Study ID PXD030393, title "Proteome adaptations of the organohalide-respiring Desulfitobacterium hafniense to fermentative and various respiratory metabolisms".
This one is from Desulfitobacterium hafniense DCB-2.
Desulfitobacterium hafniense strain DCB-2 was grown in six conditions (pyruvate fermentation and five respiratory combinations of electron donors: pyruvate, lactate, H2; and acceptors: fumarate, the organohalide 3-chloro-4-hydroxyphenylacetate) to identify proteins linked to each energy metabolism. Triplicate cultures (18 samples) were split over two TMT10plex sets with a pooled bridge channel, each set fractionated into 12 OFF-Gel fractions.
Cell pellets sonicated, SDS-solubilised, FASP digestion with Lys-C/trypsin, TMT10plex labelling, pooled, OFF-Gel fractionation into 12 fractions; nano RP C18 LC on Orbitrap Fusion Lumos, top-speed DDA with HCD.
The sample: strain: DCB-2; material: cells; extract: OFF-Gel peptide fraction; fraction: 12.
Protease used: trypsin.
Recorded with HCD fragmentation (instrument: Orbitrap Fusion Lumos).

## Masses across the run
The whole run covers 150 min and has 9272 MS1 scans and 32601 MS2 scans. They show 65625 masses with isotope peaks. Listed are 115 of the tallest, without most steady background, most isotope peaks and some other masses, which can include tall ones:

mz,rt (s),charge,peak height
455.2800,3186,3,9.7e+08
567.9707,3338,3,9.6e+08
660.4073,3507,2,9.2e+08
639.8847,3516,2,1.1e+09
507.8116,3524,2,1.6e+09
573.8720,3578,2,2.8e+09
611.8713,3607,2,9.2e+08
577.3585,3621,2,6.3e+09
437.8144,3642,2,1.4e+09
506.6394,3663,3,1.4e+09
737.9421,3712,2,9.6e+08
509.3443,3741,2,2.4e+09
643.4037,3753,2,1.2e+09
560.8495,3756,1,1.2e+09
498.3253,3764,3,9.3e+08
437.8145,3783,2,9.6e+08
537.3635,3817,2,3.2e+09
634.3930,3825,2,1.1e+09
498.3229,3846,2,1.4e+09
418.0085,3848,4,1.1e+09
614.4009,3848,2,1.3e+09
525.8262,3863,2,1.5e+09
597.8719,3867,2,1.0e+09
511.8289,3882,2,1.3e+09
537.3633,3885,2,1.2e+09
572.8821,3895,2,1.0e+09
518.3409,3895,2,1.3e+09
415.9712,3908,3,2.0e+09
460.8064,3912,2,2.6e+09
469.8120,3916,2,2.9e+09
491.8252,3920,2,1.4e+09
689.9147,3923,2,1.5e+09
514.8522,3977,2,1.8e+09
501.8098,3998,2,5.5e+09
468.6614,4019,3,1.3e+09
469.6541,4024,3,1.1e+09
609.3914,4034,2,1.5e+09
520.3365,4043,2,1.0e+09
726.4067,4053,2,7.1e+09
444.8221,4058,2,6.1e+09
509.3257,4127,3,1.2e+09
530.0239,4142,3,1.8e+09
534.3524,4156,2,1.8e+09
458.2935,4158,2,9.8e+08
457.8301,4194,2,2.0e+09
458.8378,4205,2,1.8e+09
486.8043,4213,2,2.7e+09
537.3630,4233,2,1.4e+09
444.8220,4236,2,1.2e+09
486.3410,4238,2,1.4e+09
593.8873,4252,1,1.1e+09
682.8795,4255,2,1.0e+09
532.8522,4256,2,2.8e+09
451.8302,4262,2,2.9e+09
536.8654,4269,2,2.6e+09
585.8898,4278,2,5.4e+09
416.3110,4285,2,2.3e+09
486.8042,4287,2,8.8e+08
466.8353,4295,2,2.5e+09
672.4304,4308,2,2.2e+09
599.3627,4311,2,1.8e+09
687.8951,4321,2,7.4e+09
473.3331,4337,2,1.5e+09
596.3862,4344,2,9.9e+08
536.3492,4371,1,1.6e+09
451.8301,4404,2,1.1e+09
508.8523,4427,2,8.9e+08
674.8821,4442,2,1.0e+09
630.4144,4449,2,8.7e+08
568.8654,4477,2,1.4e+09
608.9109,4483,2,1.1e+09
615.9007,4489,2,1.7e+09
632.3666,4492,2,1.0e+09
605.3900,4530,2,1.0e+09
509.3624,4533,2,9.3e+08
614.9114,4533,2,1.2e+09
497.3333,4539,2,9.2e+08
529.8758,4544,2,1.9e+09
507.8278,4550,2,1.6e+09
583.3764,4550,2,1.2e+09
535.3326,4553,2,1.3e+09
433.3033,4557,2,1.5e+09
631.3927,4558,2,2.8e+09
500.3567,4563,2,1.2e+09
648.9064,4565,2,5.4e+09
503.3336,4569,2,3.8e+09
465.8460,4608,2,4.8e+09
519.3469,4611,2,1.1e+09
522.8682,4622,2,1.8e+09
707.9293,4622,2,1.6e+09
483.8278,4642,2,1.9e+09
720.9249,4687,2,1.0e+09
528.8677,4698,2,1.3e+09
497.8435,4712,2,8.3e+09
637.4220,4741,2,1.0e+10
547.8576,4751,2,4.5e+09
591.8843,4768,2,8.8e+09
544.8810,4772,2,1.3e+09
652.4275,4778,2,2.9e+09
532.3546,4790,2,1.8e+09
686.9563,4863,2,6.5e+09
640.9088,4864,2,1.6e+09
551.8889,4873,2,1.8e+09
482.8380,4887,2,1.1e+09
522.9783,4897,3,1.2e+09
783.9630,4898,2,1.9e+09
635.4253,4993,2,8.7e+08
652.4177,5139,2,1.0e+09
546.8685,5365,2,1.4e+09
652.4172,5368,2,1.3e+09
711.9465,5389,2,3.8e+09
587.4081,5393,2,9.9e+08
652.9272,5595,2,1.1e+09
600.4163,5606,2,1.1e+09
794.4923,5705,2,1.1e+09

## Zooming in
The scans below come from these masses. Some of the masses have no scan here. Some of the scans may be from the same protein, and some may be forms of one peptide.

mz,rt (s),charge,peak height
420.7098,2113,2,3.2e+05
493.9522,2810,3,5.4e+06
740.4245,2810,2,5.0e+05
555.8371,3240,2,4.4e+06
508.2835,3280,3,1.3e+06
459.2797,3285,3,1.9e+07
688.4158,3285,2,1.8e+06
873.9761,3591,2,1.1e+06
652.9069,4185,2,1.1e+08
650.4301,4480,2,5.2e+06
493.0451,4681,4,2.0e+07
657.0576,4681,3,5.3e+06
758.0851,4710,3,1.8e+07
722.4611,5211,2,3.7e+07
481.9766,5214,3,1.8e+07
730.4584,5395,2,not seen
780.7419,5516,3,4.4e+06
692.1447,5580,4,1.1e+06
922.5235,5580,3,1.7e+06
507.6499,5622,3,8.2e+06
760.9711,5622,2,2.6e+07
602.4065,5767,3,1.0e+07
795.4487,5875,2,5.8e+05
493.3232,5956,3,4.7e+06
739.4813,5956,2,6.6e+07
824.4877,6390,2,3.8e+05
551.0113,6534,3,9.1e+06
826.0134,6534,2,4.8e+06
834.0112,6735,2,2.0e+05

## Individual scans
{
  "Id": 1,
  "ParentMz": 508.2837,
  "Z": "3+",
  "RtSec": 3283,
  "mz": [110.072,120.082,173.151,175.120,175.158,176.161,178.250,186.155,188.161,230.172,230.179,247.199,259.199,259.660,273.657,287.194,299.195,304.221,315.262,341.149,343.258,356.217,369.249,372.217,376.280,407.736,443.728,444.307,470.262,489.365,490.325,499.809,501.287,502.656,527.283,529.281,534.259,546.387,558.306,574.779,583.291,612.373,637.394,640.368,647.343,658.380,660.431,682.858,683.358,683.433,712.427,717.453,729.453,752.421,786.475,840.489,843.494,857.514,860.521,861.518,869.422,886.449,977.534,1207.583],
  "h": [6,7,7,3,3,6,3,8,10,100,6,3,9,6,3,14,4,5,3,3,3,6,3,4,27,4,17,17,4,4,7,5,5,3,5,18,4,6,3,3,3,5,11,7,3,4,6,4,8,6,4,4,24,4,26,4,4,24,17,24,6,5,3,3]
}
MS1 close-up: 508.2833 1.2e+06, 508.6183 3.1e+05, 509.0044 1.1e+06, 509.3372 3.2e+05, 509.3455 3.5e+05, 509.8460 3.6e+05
Fragment annotation:
376.28: y1
490.33: y2
637.39: y3
752.42: y4
977.53: y6
273.66: b2++
886.45: b5
443.73: b5++
529.28: b2-NH3
869.42: b5-NH3
120.08: immonium F
230.17: tag ion
Putative peptide: [+229.1629]-RC[+57.0215]PQDFNK[+229.1629] (0.99)
Source protein: AAA ATPase (Dhaf_2031, B8FRF3)

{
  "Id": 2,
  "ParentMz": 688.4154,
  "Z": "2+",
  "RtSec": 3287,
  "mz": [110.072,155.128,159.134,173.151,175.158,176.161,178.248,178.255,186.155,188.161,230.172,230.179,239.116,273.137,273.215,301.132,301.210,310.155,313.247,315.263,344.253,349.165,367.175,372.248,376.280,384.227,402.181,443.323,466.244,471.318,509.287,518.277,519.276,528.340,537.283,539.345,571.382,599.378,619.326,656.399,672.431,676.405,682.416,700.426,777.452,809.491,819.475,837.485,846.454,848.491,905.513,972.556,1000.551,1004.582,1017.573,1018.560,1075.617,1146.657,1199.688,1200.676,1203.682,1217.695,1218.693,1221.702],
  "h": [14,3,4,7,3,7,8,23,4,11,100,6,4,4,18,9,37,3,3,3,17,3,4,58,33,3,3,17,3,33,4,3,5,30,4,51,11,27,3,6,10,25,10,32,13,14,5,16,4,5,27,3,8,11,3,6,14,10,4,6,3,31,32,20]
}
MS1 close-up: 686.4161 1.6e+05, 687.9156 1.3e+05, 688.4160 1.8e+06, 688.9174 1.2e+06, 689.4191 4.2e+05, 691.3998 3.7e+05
Fragment annotation:
376.28: y1
539.35: y2
676.41: y3
777.45: y4
848.49: y5
905.51: y6
1004.58: y7
1075.62: y8
301.21: b1
372.25: b2
471.32: b3
528.34: b4
599.38: b5
700.43: b6
837.49: b7
1000.55: b8
682.42: b6-H2O
819.48: b7-H2O
273.22: a1
344.25: a2
443.32: a3
571.38: a5
672.43: a6
809.49: a7
972.56: a8
239.12: int. TH
273.14: int. HY-CO
301.13: int. HY
310.16: int. ATH
367.18: int. GATH
402.18: int. THY
110.07: immonium H
230.17: tag ion
Putative peptide: [+229.1629]-AAVGATHYK[+229.1629] (0.99)
Source protein: Putative cell wall binding repeat 2-containing protein (Dhaf_4482, B8FWI5)

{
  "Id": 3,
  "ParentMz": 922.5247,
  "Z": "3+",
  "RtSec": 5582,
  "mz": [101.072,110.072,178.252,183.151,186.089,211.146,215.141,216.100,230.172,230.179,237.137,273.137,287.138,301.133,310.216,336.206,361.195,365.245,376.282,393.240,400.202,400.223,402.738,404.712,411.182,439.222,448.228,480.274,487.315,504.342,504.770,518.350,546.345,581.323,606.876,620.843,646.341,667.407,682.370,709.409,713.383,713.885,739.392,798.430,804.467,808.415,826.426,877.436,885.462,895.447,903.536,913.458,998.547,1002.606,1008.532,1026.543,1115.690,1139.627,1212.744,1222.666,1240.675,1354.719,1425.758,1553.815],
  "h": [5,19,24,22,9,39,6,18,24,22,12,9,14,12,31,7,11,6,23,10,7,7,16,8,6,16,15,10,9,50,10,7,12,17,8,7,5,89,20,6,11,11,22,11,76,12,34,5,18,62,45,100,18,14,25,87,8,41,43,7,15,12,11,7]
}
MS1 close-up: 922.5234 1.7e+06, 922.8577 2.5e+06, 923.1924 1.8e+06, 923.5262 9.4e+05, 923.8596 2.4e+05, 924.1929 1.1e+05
Fragment annotation:
376.28: y1
504.34: y2
667.41: y3
804.47: y4
402.74: y4++
903.54: y5
1002.61: y6
1115.69: y7
1212.74: y8
606.88: y8++
393.24: b1
480.27: b2
581.32: b3
682.37: b4
739.39: b5
826.43: b6
913.46: b7
1026.54: b8
1139.63: b9
1240.68: b10
1354.72: b11
1425.76: b12
1553.82: b13
487.32: y2-NH3
808.42: b6-H2O
895.45: b7-H2O
1008.53: b8-H2O
1222.67: b10-H2O
365.25: a1
798.43: a6
885.46: a7
998.55: a8
183.15: int. PL-CO
186.09: int. NA
211.15: int. PL
215.14: int. LT
216.10: int. TN
237.14: int. VH
273.14: int. HY-CO
287.14: int. TNA
301.13: int. HY
310.22: int. PLV
336.21: int. VVH
400.20: int. VHY
400.22: int. LTNA
546.35: int. PLVVH
709.41: int. PLVVHY
101.07: immonium Q
110.07: immonium H
230.17: tag ion
Putative peptide: [+229.1629]-YSTTGSSLLTNAQPLVVHYQK[+229.1629] (0.99)
Source protein: Amidophosphoribosyltransferase (purF, B8FP02)

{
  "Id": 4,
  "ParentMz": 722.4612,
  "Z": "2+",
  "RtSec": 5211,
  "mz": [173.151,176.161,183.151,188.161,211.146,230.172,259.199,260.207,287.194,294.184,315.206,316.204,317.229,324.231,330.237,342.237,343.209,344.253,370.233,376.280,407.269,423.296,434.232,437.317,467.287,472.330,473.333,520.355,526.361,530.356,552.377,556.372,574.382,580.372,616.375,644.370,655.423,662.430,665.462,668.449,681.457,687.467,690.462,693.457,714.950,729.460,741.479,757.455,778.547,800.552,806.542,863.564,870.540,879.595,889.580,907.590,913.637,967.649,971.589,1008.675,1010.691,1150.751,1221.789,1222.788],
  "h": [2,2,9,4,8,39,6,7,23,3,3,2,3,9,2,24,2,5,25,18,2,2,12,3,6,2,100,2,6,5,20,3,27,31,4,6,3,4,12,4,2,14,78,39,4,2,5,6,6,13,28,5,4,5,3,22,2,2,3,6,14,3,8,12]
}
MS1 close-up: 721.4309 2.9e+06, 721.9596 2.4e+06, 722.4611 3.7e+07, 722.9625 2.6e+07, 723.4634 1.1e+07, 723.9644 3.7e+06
Fragment annotation:
376.28: y1
473.33: y2
574.38: y3
687.47: y4
800.55: y5
913.64: y6
1010.69: y7
287.19: b1
434.23: b2
644.37: b4
757.46: b5
870.54: b6
971.59: b7
556.37: y3-H2O
370.23: b2-CH4SO
467.29: b3-CH4SO
580.37: b4-CH4SO
693.46: b5-CH4SO
806.54: b6-CH4SO
907.59: b7-CH4SO
259.20: a1
616.38: a4
729.46: a5
690.46: prec-CH4SO++
324.23: int. PIL
437.32: int. PILL
230.17: tag ion
Putative peptide: [+229.1629]-GM[+15.9949]PILLTPK[+229.1629] (0.99)
Source protein: Putative cell wall binding repeat 2-containing protein (Dhaf_4482, B8FWI5)

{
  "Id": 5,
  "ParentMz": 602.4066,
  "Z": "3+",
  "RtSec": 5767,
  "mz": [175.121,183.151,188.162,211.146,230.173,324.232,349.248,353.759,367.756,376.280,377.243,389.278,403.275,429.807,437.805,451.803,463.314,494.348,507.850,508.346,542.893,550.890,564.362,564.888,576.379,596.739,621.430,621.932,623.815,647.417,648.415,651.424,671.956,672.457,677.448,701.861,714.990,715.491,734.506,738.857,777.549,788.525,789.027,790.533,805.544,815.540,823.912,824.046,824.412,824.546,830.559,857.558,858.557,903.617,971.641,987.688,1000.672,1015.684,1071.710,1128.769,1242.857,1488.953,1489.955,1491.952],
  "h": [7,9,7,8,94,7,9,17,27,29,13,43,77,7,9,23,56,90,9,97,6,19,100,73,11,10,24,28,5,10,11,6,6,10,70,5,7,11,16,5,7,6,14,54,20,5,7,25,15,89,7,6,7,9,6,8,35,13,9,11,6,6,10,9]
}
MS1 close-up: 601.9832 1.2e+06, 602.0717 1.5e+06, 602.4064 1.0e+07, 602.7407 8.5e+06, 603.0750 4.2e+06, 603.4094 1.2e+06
Fragment annotation:
376.28: y1
463.31: y2
564.36: y3
677.45: y4
790.53: y5
903.62: y6
1000.67: y7
1071.71: y8
714.99: y9++
377.24: b1
734.51: b2
367.76: b2++
805.54: b3
403.28: b3++
451.80: b4++
1015.68: b5
508.35: b5++
1128.77: b6
564.89: b6++
621.43: b7++
671.96: b8++
349.25: a1
777.55: a3
987.69: a5
183.15: int. PI-CO
211.15: int. PI
324.23: int. PIL
230.17: tag ion
621.93: b7++ 13C
672.46: b8++ 13C
715.49: y9++ 13C
Putative peptide: [+229.1629]-FK[+229.1629]APILLTSK[+229.1629] (0.99)
Source protein: Putative cell wall binding repeat 2-containing protein (Dhaf_4482, B8FWI5)

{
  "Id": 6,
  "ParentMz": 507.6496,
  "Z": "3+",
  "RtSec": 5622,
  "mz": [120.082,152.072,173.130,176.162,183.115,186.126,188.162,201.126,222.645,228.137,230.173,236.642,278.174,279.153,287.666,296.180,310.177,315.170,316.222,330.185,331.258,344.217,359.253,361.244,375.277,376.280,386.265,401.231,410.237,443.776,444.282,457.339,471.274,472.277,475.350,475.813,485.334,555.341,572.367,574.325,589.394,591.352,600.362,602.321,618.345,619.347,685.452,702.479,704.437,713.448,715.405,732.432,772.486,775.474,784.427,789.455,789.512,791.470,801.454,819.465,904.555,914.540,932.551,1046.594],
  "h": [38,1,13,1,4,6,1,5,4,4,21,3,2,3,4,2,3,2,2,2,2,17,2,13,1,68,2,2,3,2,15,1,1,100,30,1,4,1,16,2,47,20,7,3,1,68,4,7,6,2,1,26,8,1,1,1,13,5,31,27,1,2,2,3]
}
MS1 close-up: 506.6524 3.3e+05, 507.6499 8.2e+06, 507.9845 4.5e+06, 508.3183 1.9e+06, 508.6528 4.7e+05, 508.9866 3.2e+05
Fragment annotation:
376.28: y1
475.35: y2
589.39: y3
702.48: y4
789.51: y5
344.22: b1
472.28: b2
619.35: b3
732.43: b4
819.47: b5
932.55: b6
1046.59: b7
359.25: y1-NH3
457.34: y2-H2O
572.37: y3-NH3
685.45: y4-NH3
772.49: y5-NH3
602.32: b3-NH3
715.41: b4-NH3
801.45: b5-H2O
914.54: b6-H2O
316.22: a1
444.28: a2
591.35: a3
704.44: a4
791.47: a5
904.56: a6
173.13: int. LS-CO
183.12: int. LS-H2O
201.13: int. LS
228.14: int. LN
315.17: int. SLN
120.08: immonium F
230.17: tag ion
Putative peptide: [+229.1629]-NQFLSLNVK[+229.1629] (0.99)
Source protein: Putative cell wall binding repeat 2-containing protein (Dhaf_4482, B8FWI5)

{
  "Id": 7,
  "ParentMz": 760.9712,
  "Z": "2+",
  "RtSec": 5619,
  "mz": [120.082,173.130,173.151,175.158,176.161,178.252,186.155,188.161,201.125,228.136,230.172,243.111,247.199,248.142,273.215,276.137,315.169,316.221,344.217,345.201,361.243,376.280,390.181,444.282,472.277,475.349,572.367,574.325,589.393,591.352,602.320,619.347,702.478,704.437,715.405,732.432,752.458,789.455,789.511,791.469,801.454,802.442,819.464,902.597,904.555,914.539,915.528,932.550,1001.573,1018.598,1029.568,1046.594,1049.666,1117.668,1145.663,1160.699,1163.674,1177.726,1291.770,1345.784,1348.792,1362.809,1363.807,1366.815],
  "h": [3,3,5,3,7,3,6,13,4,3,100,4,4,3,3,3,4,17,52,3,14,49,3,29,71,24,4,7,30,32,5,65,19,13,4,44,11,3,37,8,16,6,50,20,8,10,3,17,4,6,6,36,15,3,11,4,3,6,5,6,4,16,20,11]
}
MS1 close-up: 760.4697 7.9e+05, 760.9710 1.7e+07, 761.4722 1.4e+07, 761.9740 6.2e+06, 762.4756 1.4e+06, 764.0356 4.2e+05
The same neutral mass as scan 6, in a different charge state and at about the same time. The peaks in common include that scan's b5, b6, b7, y1, y2, y3, y4 and y5.
Fragment annotation:
376.28: y1
475.35: y2
589.39: y3
702.48: y4
789.51: y5
902.60: y6
1049.67: y7
1177.73: y8
344.22: b1
472.28: b2
619.35: b3
732.43: b4
819.46: b5
932.55: b6
1046.59: b7
1145.66: b8
572.37: y3-NH3
1160.70: y8-NH3
602.32: b3-NH3
715.41: b4-NH3
801.45: b5-H2O
802.44: b5-NH3
914.54: b6-H2O
915.53: b6-NH3
1029.57: b7-NH3
316.22: a1
444.28: a2
591.35: a3
704.44: a4
791.47: a5
904.56: a6
1018.60: a7
1117.67: a8
752.46: prec-NH3++
173.13: int. LS-CO
201.13: int. LS
228.14: int. LN
248.14: int. QF-CO
276.14: int. QF
315.17: int. SLN
120.08: immonium F
230.17: tag ion
Putative peptide: [+229.1629]-NQFLSLNVK[+229.1629] (0.99)
Source protein: Putative cell wall binding repeat 2-containing protein (Dhaf_4482, B8FWI5)

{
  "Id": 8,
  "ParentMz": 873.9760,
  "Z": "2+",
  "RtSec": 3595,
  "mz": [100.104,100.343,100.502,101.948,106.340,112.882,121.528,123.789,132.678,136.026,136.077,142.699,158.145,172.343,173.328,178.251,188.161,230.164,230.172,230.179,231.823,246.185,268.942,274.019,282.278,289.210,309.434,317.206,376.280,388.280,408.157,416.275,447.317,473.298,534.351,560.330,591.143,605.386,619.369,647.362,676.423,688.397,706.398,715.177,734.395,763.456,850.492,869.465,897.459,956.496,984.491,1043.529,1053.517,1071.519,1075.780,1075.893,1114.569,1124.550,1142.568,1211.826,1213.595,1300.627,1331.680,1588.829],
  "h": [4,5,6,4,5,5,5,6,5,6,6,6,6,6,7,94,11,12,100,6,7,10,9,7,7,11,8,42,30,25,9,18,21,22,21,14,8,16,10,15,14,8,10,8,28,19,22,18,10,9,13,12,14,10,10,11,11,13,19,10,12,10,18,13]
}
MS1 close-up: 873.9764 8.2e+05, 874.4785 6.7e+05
Fragment annotation:
376.28: y1
447.32: y2
534.35: y3
605.39: y4
676.42: y5
763.46: y6
850.49: y7
1331.68: y12
317.21: b1
416.28: b2
473.30: b3
560.33: b4
647.36: b5
734.40: b6
897.46: b7
984.49: b8
1071.52: b9
1142.57: b10
1213.60: b11
1300.63: b12
1053.52: b9-H2O
1124.55: b10-H2O
289.21: a1
388.28: a2
619.37: a5
706.40: a6
869.47: a7
956.50: a8
1043.53: a9
1114.57: a10
136.08: immonium Y
230.17: tag ion
Putative peptide: [+229.1629]-SVGSSSYSSAASAK[+229.1629] (0.99)
Source protein: Putative cell wall binding repeat 2-containing protein (Dhaf_4482, B8FWI5)

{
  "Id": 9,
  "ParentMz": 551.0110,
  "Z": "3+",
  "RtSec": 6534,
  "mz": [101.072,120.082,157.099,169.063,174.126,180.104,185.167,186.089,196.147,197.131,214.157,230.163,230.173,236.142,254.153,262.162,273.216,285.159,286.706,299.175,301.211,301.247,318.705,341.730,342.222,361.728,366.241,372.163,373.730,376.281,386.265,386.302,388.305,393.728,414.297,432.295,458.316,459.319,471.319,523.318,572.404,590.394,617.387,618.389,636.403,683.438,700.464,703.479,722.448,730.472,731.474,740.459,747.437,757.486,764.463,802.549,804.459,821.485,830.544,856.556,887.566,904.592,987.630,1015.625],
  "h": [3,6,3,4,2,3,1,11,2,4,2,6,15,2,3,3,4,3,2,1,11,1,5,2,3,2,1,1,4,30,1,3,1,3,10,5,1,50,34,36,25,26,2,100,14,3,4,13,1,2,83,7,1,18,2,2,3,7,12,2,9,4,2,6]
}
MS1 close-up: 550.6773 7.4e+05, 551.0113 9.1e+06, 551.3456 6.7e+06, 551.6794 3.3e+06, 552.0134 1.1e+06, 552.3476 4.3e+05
Fragment annotation:
376.28: y1
523.32: y2
262.16: y2++
636.40: y3
318.71: y3++
764.46: y4
821.49: y5
301.21: b1
414.30: b2
471.32: b3
618.39: b4
731.47: b5
830.54: b6
887.57: b7
1015.63: b8
459.32: y2-CH4SO
230.16: y2-CH4SO++
572.40: y3-CH4SO
286.71: y3-CH4SO++
700.46: y4-CH4SO
747.44: y4-NH3
757.49: y5-CH4SO
804.46: y5-NH3
856.56: y6-CH4SO
273.22: a1
386.30: a2
590.39: a4
703.48: a5
802.55: a6
987.63: a8
157.10: int. VG
186.09: int. GQ
285.16: int. VGQ
299.18: int. GQI
101.07: immonium Q
120.08: immonium F
230.17: tag ion
Putative peptide: [+229.1629]-AIGFLVGQIM[+15.9949]K[+229.1629] (0.99)
Source protein: Aspartyl/glutamyl-tRNA(Asn/Gln) amidotransferase subunit B (gatB, B8FP47)

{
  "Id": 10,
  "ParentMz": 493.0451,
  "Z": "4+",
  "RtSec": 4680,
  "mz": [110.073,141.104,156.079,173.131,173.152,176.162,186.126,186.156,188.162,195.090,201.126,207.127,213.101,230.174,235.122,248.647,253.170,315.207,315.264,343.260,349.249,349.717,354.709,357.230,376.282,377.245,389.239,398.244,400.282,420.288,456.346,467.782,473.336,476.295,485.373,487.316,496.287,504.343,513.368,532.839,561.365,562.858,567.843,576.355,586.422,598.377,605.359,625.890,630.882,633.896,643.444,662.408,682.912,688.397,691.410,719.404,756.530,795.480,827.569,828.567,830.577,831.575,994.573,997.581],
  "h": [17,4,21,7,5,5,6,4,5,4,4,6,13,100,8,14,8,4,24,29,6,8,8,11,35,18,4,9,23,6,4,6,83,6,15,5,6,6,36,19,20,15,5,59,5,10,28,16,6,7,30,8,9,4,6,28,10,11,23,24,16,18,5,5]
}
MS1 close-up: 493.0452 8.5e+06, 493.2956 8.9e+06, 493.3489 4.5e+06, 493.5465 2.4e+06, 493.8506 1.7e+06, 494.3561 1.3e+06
Fragment annotation:
376.28: y1
504.34: y2
561.37: y3
349.72: y4++
795.48: y5
398.24: y5++
476.30: y6++
532.84: y7++
576.36: y8++
625.89: y9++
682.91: y10++
377.25: b1
605.36: b3
719.40: b4
487.32: y2-NH3
467.78: y6-NH3++
567.84: y8-NH3++
349.25: a1
691.41: a4
357.23: int. SLR
110.07: immonium H
230.17: tag ion
Putative peptide: [+229.1629]-FDINVSLRPHGQK[+229.1629] (0.99)
Source protein: Aspartyl/glutamyl-tRNA(Asn/Gln) amidotransferase subunit B (gatB, B8FP47)

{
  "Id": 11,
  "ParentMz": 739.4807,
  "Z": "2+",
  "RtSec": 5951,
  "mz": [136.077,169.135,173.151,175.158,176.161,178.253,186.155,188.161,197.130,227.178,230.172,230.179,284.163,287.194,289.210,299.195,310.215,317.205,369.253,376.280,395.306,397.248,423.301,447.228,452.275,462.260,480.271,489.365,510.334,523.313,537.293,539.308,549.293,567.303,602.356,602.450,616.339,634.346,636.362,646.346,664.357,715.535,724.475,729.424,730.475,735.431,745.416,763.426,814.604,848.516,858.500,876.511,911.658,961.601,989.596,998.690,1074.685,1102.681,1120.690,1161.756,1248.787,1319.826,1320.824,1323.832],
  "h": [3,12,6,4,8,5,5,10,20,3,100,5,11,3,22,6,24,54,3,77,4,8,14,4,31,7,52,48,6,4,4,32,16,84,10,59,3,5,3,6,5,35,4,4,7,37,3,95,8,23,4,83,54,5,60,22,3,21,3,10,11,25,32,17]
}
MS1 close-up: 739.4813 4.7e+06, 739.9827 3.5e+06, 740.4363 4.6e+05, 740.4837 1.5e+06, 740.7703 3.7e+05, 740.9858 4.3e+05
Fragment annotation:
376.28: y1
489.37: y2
602.45: y3
715.54: y4
814.60: y5
911.66: y6
998.69: y7
1161.76: y8
317.21: b1
480.27: b2
567.30: b3
664.36: b4
763.43: b5
876.51: b6
989.60: b7
1102.68: b8
462.26: b2-H2O
549.29: b3-H2O
646.35: b4-H2O
745.42: b5-H2O
858.50: b6-H2O
289.21: a1
452.28: a2
539.31: a3
636.36: a4
735.43: a5
848.52: a6
961.60: a7
1074.69: a8
730.48: prec-H2O++
169.14: int. PV-CO
197.13: int. PV
227.18: int. IL
284.16: int. SPV
310.22: int. PVI
397.25: int. SPVI
423.30: int. PVIL
447.23: int. YSPV
136.08: immonium Y
230.17: tag ion
Putative peptide: [+229.1629]-SYSPVILIK[+229.1629] (0.99)
Source protein: Putative cell wall binding repeat 2-containing protein (Dhaf_4482, B8FWI5)

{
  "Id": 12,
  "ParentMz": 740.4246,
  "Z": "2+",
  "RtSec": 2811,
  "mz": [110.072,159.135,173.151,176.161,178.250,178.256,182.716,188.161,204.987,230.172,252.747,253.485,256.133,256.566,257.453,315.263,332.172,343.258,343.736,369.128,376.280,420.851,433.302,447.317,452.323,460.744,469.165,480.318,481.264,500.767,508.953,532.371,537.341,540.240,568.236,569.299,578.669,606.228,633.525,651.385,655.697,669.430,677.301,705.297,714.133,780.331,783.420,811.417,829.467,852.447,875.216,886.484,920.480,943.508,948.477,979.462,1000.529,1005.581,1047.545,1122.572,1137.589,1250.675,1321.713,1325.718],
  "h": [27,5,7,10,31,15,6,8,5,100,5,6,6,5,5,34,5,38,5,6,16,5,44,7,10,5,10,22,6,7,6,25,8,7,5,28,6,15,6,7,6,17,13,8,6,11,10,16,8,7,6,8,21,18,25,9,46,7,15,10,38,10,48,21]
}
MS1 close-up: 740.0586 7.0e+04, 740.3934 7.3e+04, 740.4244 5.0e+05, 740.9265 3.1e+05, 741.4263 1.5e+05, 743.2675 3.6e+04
Fragment annotation:
376.28: y1
433.30: y2
532.37: y3
669.43: y4
829.47: y5
886.48: y6
943.51: y7
1000.53: y8
500.77: y8++
1137.59: y9
569.30: y9++
343.26: b1
480.32: b2
537.34: b3
651.39: b5
811.42: b6
948.48: b7
1047.55: b8
315.26: a1
452.32: a2
783.42: a6
920.48: a7
110.07: immonium H
230.17: tag ion
Putative peptide: [+229.1629]-IHGGGC[+57.0215]HVGK[+229.1629] (0.99)
Source protein: UvrB/UvrC protein (Dhaf_0387, B8G1T1)

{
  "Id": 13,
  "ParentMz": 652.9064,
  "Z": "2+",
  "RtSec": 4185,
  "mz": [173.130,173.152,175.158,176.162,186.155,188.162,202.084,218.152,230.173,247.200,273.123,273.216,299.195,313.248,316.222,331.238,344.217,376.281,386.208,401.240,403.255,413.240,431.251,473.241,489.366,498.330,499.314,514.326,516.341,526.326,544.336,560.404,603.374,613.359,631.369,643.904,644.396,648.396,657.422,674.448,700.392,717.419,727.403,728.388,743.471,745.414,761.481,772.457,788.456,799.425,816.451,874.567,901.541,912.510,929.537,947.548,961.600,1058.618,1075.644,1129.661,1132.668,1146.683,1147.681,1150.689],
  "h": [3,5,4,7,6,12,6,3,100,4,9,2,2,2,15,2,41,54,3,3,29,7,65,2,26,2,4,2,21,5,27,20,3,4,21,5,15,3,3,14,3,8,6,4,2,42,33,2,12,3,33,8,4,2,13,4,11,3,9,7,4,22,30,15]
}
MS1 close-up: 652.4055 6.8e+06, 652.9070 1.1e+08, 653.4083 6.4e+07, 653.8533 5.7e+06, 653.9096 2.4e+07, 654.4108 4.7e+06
Fragment annotation:
376.28: y1
489.37: y2
560.40: y3
674.45: y4
761.48: y5
874.57: y6
961.60: y7
344.22: b1
431.25: b2
544.34: b3
631.37: b4
745.41: b5
816.45: b6
929.54: b7
657.42: y4-NH3
743.47: y5-H2O
413.24: b2-H2O
526.33: b3-H2O
613.36: b4-H2O
727.40: b5-H2O
728.39: b5-NH3
799.43: b6-NH3
912.51: b7-NH3
316.22: a1
403.26: a2
516.34: a3
603.37: a4
717.42: a5
788.46: a6
901.54: a7
643.90: prec-H2O++
644.40: prec-NH3++
202.08: int. SN
273.12: int. SNA
386.21: int. ISNA
230.17: tag ion
Putative peptide: [+229.1629]-NSISNALK[+229.1629] (0.99)
Source protein: Putative cell wall binding repeat 2-containing protein (Dhaf_4482, B8FWI5)

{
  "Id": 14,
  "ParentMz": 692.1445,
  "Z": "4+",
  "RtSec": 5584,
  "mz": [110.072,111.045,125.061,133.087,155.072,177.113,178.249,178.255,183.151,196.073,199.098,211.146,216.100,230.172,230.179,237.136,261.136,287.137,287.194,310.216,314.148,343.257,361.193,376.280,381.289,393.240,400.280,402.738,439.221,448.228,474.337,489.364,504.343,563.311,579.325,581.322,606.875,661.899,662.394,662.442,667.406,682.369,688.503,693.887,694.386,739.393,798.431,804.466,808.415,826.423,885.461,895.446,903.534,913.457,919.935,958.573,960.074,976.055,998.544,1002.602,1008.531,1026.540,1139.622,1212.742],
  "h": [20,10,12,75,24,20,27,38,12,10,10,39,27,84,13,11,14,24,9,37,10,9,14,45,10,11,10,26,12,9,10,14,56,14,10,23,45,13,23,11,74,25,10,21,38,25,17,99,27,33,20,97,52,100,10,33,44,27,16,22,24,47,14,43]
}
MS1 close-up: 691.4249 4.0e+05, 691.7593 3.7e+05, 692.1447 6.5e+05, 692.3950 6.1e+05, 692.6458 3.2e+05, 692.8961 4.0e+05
The same neutral mass as scan 3, in a different charge state and at about the same time. Shared peaks include that scan's y2, y3, y4, y4++, y5, y6, y8 and y8++.
Fragment annotation:
376.28: y1
504.34: y2
667.41: y3
804.47: y4
402.74: y4++
903.53: y5
1002.60: y6
1212.74: y8
606.88: y8++
393.24: b1
581.32: b3
682.37: b4
739.39: b5
826.42: b6
913.46: b7
1026.54: b8
1139.62: b9
662.39: y9-NH3++
563.31: b3-H2O
808.42: b6-H2O
895.45: b7-H2O
1008.53: b8-H2O
798.43: a6
885.46: a7
998.54: a8
183.15: int. PL-CO
211.15: int. PL
216.10: int. TN
237.14: int. VH
287.14: int. TNA
310.22: int. PLV
314.15: int. NAQ
110.07: immonium H
230.17: tag ion
Putative peptide: [+229.1629]-YSTTGSSLLTNAQPLVVHYQK[+229.1629] (0.99)
Source protein: Amidophosphoribosyltransferase (purF, B8FP02)

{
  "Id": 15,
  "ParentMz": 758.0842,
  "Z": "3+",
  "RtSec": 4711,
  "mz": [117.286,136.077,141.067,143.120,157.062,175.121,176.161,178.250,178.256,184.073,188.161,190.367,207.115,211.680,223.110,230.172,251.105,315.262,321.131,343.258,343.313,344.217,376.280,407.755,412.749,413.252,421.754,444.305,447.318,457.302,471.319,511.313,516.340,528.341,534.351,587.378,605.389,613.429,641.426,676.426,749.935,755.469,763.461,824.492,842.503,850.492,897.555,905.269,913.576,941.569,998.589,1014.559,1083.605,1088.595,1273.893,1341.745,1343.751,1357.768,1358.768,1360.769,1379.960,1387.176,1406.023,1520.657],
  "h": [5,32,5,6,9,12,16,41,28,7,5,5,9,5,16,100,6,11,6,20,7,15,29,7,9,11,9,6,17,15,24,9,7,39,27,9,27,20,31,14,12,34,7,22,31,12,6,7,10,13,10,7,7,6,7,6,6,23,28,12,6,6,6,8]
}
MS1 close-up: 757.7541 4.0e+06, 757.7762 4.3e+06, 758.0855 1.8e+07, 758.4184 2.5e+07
Compared with scan 8, the neutral mass is about 525.29 Da heavier. Shared peaks include that scan's y1, y2, y3, y4, y5, y6 and y7. Moved by the same mass: scan 8's b1 to 842.50 (b6 here), b2 to 941.57 (b7 here), b3 to 998.59 (b8 here).
Fragment annotation:
376.28: y1
447.32: y2
534.35: y3
605.39: y4
676.43: y5
763.46: y6
850.49: y7
343.26: b1
471.32: b2
528.34: b3
641.43: b4
755.47: b5
842.50: b6
941.57: b7
998.59: b8
516.34: y3-H2O
587.38: y4-H2O
511.31: b3-NH3
824.49: b6-H2O
315.26: a1
613.43: a4
913.58: a7
223.11: int. SY-CO
251.11: int. SY
136.08: immonium Y
230.17: tag ion
Putative peptide: [+229.1629]-IQGINSVGSSSYSSAASAK[+229.1629] (0.99)
Source protein: Putative cell wall binding repeat 2-containing protein (Dhaf_4482, B8FWI5)

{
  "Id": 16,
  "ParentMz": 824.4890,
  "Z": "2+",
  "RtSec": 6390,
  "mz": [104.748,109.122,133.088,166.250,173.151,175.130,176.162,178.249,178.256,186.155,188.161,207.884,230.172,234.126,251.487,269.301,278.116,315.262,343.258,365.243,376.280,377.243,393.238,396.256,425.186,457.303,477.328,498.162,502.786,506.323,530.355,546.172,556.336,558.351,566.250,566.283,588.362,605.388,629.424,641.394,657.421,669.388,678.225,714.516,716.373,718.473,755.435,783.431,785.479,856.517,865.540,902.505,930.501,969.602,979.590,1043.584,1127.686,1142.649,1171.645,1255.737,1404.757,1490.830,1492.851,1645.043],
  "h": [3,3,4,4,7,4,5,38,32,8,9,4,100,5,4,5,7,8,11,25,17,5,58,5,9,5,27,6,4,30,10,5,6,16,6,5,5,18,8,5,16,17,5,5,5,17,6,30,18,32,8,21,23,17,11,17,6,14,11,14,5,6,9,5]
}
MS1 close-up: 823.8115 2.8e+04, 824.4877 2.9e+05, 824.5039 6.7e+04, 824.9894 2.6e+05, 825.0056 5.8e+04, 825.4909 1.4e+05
Fragment annotation:
376.28: y1
477.33: y2
605.39: y3
718.47: y4
865.54: y5
979.59: y6
1142.65: y7
1255.74: y8
393.24: b1
506.32: b2
669.39: b3
783.43: b4
930.50: b5
1043.58: b6
1171.65: b7
588.36: y3-NH3
365.24: a1
641.39: a3
755.44: a4
902.51: a5
278.12: int. YN
425.19: int. YNF
230.17: tag ion
Putative peptide: [+229.1629]-YIYNFLQTK[+229.1629] (0.99)
Source protein: AAA ATPase (Dhaf_2031, B8FRF3)

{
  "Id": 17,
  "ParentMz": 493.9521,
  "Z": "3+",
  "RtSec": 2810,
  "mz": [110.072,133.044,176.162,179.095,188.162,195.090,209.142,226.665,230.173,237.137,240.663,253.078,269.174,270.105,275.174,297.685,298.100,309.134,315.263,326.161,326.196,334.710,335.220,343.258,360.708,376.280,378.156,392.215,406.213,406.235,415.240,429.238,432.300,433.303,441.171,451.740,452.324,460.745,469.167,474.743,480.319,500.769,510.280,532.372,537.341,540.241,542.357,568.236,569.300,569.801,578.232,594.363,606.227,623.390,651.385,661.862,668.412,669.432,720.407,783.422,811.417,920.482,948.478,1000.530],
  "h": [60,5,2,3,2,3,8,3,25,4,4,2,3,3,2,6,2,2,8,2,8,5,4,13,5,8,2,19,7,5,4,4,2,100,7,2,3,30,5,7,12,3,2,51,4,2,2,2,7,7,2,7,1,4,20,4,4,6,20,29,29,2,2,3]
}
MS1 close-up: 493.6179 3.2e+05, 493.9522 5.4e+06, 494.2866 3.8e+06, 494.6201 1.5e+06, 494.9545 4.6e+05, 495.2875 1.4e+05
Same neutral mass as scan 12, at another charge and at about the same time. Shared peaks include scan 12's b7, y1, y2, y3, y4, y8, y8++ and y9++.
Fragment annotation:
376.28: y1
433.30: y2
532.37: y3
669.43: y4
335.22: y4++
415.24: y5++
1000.53: y8
500.77: y8++
569.30: y9++
343.26: b1
480.32: b2
240.66: b2++
537.34: b3
269.17: b3++
594.36: b4
297.69: b4++
651.39: b5
326.20: b5++
811.42: b6
406.21: b6++
948.48: b7
474.74: b7++
315.26: a1
452.32: a2
623.39: a5
783.42: a6
920.48: a7
195.09: int. HG
209.14: int. HV-CO
237.14: int. HV
270.11: int. C[+57.0215]H-CO
298.10: int. C[+57.0215]H
309.13: int. HGGG
110.07: immonium H
133.04: immonium C(cam)
230.17: tag ion
569.80: y9++ 13C
Putative peptide: [+229.1629]-IHGGGC[+57.0215]HVGK[+229.1629] (0.99)
Source protein: UvrB/UvrC protein (Dhaf_0387, B8G1T1)

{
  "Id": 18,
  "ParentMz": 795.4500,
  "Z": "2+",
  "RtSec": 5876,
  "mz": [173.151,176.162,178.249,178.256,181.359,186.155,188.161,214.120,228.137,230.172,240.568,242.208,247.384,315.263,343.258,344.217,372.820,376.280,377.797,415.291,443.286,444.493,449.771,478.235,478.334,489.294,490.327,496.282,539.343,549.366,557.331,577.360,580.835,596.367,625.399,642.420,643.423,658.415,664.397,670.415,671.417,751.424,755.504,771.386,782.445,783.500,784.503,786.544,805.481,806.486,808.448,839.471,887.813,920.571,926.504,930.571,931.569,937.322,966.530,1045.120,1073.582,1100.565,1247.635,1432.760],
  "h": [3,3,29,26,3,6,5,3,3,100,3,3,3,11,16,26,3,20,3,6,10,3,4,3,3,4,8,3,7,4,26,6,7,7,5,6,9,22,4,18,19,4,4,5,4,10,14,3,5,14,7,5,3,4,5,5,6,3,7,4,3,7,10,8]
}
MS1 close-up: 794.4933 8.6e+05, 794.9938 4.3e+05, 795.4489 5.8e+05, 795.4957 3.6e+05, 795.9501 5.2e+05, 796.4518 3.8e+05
Fragment annotation:
376.28: y1
539.34: y2
596.37: y3
782.45: y4
839.47: y5
926.50: y6
1100.57: y8
1247.64: y9
343.26: b1
490.33: b2
577.36: b3
664.40: b4
751.42: b5
808.45: b6
315.26: a1
549.37: a3
230.17: tag ion
Putative peptide: [+229.1629]-IFSSSGWGYK[+229.1629] (0.99)
Source protein: phospholipase D (Dhaf_2987, B8FYT7)

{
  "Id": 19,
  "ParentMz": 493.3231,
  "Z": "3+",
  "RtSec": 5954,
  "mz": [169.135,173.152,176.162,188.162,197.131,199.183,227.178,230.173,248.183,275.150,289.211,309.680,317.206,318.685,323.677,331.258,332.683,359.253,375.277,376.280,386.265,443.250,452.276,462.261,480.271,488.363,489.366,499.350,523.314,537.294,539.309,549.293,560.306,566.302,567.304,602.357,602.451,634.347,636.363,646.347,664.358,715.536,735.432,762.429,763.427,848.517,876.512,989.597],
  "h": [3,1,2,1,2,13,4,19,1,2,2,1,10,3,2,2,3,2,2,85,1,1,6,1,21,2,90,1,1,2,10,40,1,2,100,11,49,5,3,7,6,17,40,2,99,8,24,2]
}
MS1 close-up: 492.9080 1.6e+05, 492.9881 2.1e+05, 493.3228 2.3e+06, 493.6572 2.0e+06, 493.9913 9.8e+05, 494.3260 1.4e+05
Same neutral mass as scan 11, at another charge and at about the same time. Shared peaks include that scan's b4, b5, b6, b7, y1, y2, y3 and y4.
Fragment annotation:
376.28: y1
489.37: y2
602.45: y3
715.54: y4
317.21: b1
480.27: b2
567.30: b3
664.36: b4
763.43: b5
876.51: b6
989.60: b7
359.25: y1-NH3
462.26: b2-H2O
549.29: b3-H2O
646.35: b4-H2O
289.21: a1
452.28: a2
539.31: a3
636.36: a4
735.43: a5
848.52: a6
169.14: int. PV-CO
197.13: int. PV
199.18: int. IL-CO
227.18: int. IL
230.17: tag ion
Putative peptide: [+229.1629]-SYSPVILIK[+229.1629] (0.99)
Source protein: Putative cell wall binding repeat 2-containing protein (Dhaf_4482, B8FWI5)

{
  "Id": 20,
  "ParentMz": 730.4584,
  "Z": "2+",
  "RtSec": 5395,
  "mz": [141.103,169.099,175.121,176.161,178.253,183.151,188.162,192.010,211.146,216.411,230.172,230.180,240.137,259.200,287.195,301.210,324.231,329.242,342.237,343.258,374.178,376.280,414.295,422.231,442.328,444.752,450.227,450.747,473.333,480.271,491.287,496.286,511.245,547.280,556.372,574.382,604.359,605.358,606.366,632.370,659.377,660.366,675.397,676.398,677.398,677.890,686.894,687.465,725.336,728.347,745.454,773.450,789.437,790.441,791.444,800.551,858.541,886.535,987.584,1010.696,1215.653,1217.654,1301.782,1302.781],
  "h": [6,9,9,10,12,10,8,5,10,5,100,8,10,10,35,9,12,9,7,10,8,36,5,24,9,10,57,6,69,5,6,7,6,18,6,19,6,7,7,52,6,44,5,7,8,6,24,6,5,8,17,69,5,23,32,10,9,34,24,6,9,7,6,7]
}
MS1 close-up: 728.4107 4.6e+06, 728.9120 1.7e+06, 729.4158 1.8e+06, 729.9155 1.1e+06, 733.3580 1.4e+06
Relative to scan 4, this peptide measures about 15.99 Da heavier. Recurring here: scan 4's b1, y1, y2, y3, y4, y5 and y7. Moved by the same mass: that scan's b2 to 450.23, b4 to 660.37, b5 to 773.45, b6 to 886.54, b7 to 987.58.
Fragment annotation:
376.28: y1
473.33: y2
574.38: y3
687.47: y4
800.55: y5
1010.70: y7
287.20: b1
450.23: b2
547.28: b3
660.37: b4
773.45: b5
886.54: b6
987.58: b7
556.37: y3-H2O
259.20: a1
422.23: a2
632.37: a4
745.45: a5
858.54: a6
183.15: int. PI-CO
211.15: int. PI
324.23: int. PIL
374.18: int. M[+31.9898]PI
230.17: tag ion
Putative peptide: [+229.1629]-GM[+31.9898]PILLTPK[+229.1629] (0.90)
Source protein: Putative cell wall binding repeat 2-containing protein (Dhaf_4482, B8FWI5)

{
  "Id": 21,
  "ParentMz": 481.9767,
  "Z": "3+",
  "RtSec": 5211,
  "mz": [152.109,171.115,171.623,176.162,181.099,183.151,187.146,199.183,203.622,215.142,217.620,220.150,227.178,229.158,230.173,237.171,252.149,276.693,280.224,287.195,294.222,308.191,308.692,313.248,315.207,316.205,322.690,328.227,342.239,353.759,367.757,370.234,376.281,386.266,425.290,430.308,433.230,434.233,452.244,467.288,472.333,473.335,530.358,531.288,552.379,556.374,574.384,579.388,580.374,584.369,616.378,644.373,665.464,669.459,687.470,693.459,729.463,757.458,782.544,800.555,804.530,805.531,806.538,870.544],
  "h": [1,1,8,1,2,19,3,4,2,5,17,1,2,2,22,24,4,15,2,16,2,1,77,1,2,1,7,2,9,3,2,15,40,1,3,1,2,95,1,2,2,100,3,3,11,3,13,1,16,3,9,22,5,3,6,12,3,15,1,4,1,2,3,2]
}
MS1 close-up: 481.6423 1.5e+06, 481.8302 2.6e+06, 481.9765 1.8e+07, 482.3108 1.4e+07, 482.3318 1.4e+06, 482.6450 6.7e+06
Same neutral mass as scan 4, in a different charge state and at about the same time. The peaks in common include scan 4's b4, b5, b6, y1, y2, y3, y4 and y5.
Fragment annotation:
376.28: y1
473.34: y2
237.17: y2++
574.38: y3
687.47: y4
800.56: y5
287.20: b1
434.23: b2
531.29: b3
644.37: b4
757.46: b5
870.54: b6
556.37: y3-H2O
669.46: y4-H2O
782.54: y5-H2O
370.23: b2-CH4SO
467.29: b3-CH4SO
580.37: b4-CH4SO
693.46: b5-CH4SO
616.38: a4
729.46: a5
187.15: int. LT-CO
199.18: int. IL-CO
215.14: int. LT
227.18: int. IL
328.23: int. LLT
230.17: tag ion
Putative peptide: [+229.1629]-GM[+15.9949]PILLTPK[+229.1629] (0.99)
Source protein: Putative cell wall binding repeat 2-containing protein (Dhaf_4482, B8FWI5)

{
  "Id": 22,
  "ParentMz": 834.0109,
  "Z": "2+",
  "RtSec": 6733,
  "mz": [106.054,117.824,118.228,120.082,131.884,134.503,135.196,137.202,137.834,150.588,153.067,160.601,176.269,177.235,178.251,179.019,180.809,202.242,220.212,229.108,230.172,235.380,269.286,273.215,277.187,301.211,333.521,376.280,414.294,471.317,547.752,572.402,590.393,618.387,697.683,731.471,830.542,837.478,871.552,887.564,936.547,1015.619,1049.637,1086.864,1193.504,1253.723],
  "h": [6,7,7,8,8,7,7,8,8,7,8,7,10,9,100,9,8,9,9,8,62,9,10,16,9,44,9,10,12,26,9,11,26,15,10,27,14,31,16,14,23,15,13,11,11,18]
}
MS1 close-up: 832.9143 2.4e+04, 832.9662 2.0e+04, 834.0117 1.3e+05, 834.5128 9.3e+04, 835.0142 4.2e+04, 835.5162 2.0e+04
Relative to scan 9, the neutral mass is about 16.00 Da heavier. Recurring here: that scan's b2, b3, b4, b5, b6, b7, b8 and y1. Shifted by that mass: scan 9's y5 to 837.48.
Fragment annotation:
376.28: y1
837.48: y5
936.55: y6
1049.64: y7
1253.72: y9
301.21: b1
414.29: b2
471.32: b3
618.39: b4
731.47: b5
830.54: b6
887.56: b7
1015.62: b8
273.22: a1
590.39: a4
120.08: immonium F
230.17: tag ion
Putative peptide: [+229.1629]-AIGFLVGQIM[+31.9898]K[+229.1629] (0.90)
Source protein: Aspartyl/glutamyl-tRNA(Asn/Gln) amidotransferase subunit B (gatB, B8FP47)

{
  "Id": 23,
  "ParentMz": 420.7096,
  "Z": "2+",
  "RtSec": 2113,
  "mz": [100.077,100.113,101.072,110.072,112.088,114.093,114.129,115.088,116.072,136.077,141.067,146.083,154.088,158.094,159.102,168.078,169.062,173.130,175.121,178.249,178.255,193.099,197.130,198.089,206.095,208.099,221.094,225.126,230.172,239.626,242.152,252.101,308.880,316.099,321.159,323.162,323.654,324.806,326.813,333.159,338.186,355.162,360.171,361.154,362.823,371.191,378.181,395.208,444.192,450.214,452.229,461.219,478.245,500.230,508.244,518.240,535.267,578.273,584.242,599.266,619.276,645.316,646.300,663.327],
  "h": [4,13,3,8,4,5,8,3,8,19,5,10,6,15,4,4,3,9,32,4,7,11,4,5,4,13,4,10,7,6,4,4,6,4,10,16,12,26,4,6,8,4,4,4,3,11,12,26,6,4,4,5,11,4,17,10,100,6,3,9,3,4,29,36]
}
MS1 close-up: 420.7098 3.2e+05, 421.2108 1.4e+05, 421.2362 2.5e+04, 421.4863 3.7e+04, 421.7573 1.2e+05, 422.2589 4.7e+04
Fragment annotation: no assignments
Putative peptide: no reliable match

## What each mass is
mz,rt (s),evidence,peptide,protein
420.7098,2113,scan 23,unknown,-
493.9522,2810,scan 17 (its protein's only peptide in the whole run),[+229.1629]-IHGGGC[+57.0215]HVGK[+229.1629],UvrB/UvrC protein (B8G1T1) (rests on one peptide)
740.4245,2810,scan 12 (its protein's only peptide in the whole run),[+229.1629]-IHGGGC[+57.0215]HVGK[+229.1629],UvrB/UvrC protein (B8G1T1) (rests on one peptide)
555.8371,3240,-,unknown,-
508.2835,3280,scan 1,[+229.1629]-RC[+57.0215]PQDFNK[+229.1629],AAA ATPase (B8FRF3)
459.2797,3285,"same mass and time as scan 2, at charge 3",[+229.1629]-AAVGATHYK[+229.1629],Putative cell wall binding repeat 2-containing protein (B8FWI5)
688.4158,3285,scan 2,[+229.1629]-AAVGATHYK[+229.1629],Putative cell wall binding repeat 2-containing protein (B8FWI5)
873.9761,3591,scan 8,[+229.1629]-SVGSSSYSSAASAK[+229.1629],Putative cell wall binding repeat 2-containing protein (B8FWI5)
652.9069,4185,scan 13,[+229.1629]-NSISNALK[+229.1629],Putative cell wall binding repeat 2-containing protein (B8FWI5)
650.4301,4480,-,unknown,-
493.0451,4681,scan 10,[+229.1629]-FDINVSLRPHGQK[+229.1629],gatB
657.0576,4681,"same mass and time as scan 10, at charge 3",[+229.1629]-FDINVSLRPHGQK[+229.1629],gatB
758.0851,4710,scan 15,[+229.1629]-IQGINSVGSSSYSSAASAK[+229.1629],Putative cell wall binding repeat 2-containing protein (B8FWI5)
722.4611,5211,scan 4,[+229.1629]-GM[+15.9949]PILLTPK[+229.1629],Putative cell wall binding repeat 2-containing protein (B8FWI5)
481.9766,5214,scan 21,[+229.1629]-GM[+15.9949]PILLTPK[+229.1629],Putative cell wall binding repeat 2-containing protein (B8FWI5)
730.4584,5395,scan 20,[+229.1629]-GM[+31.9898]PILLTPK[+229.1629],Putative cell wall binding repeat 2-containing protein (B8FWI5)
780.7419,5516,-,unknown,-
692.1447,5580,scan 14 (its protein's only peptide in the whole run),[+229.1629]-YSTTGSSLLTNAQPLVVHYQK[+229.1629],purF (rests on one peptide)
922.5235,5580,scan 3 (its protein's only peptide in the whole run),[+229.1629]-YSTTGSSLLTNAQPLVVHYQK[+229.1629],purF (rests on one peptide)
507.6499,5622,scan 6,[+229.1629]-NQFLSLNVK[+229.1629],Putative cell wall binding repeat 2-containing protein (B8FWI5)
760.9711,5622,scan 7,[+229.1629]-NQFLSLNVK[+229.1629],Putative cell wall binding repeat 2-containing protein (B8FWI5)
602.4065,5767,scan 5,[+229.1629]-FK[+229.1629]APILLTSK[+229.1629],Putative cell wall binding repeat 2-containing protein (B8FWI5)
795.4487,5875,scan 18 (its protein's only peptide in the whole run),[+229.1629]-IFSSSGWGYK[+229.1629],phospholipase D (B8FYT7) (rests on one peptide)
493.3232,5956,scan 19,[+229.1629]-SYSPVILIK[+229.1629],Putative cell wall binding repeat 2-containing protein (B8FWI5)
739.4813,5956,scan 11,[+229.1629]-SYSPVILIK[+229.1629],Putative cell wall binding repeat 2-containing protein (B8FWI5)
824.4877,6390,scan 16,[+229.1629]-YIYNFLQTK[+229.1629],AAA ATPase (B8FRF3)
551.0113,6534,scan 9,[+229.1629]-AIGFLVGQIM[+15.9949]K[+229.1629],gatB
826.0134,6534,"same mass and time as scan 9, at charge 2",[+229.1629]-AIGFLVGQIM[+15.9949]K[+229.1629],gatB
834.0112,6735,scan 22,[+229.1629]-AIGFLVGQIM[+31.9898]K[+229.1629],gatB

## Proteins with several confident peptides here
- Scans 1 and 16: 2 peptides of AAA ATPase (Dhaf_2031, B8FRF3). These scans cover residues 59-66 and 807-815 of its 1150 residues.
- Scans 2, 4, 5, 6, 7, 8, 11, 13, 15, 19, 20 and 21: 8 peptides of Putative cell wall binding repeat 2-containing protein (Dhaf_4482, B8FWI5). These scans cover residues 99-117, 177-186, 195-203, 276-292, 371-379 and 636-644 of its 795 residues.
- Scans 9, 10 and 22: 2 peptides of Aspartyl/glutamyl-tRNA(Asn/Gln) amidotransferase subunit B (gatB, B8FP47). These scans cover residues 201-213 and 452-462 of its 484 residues.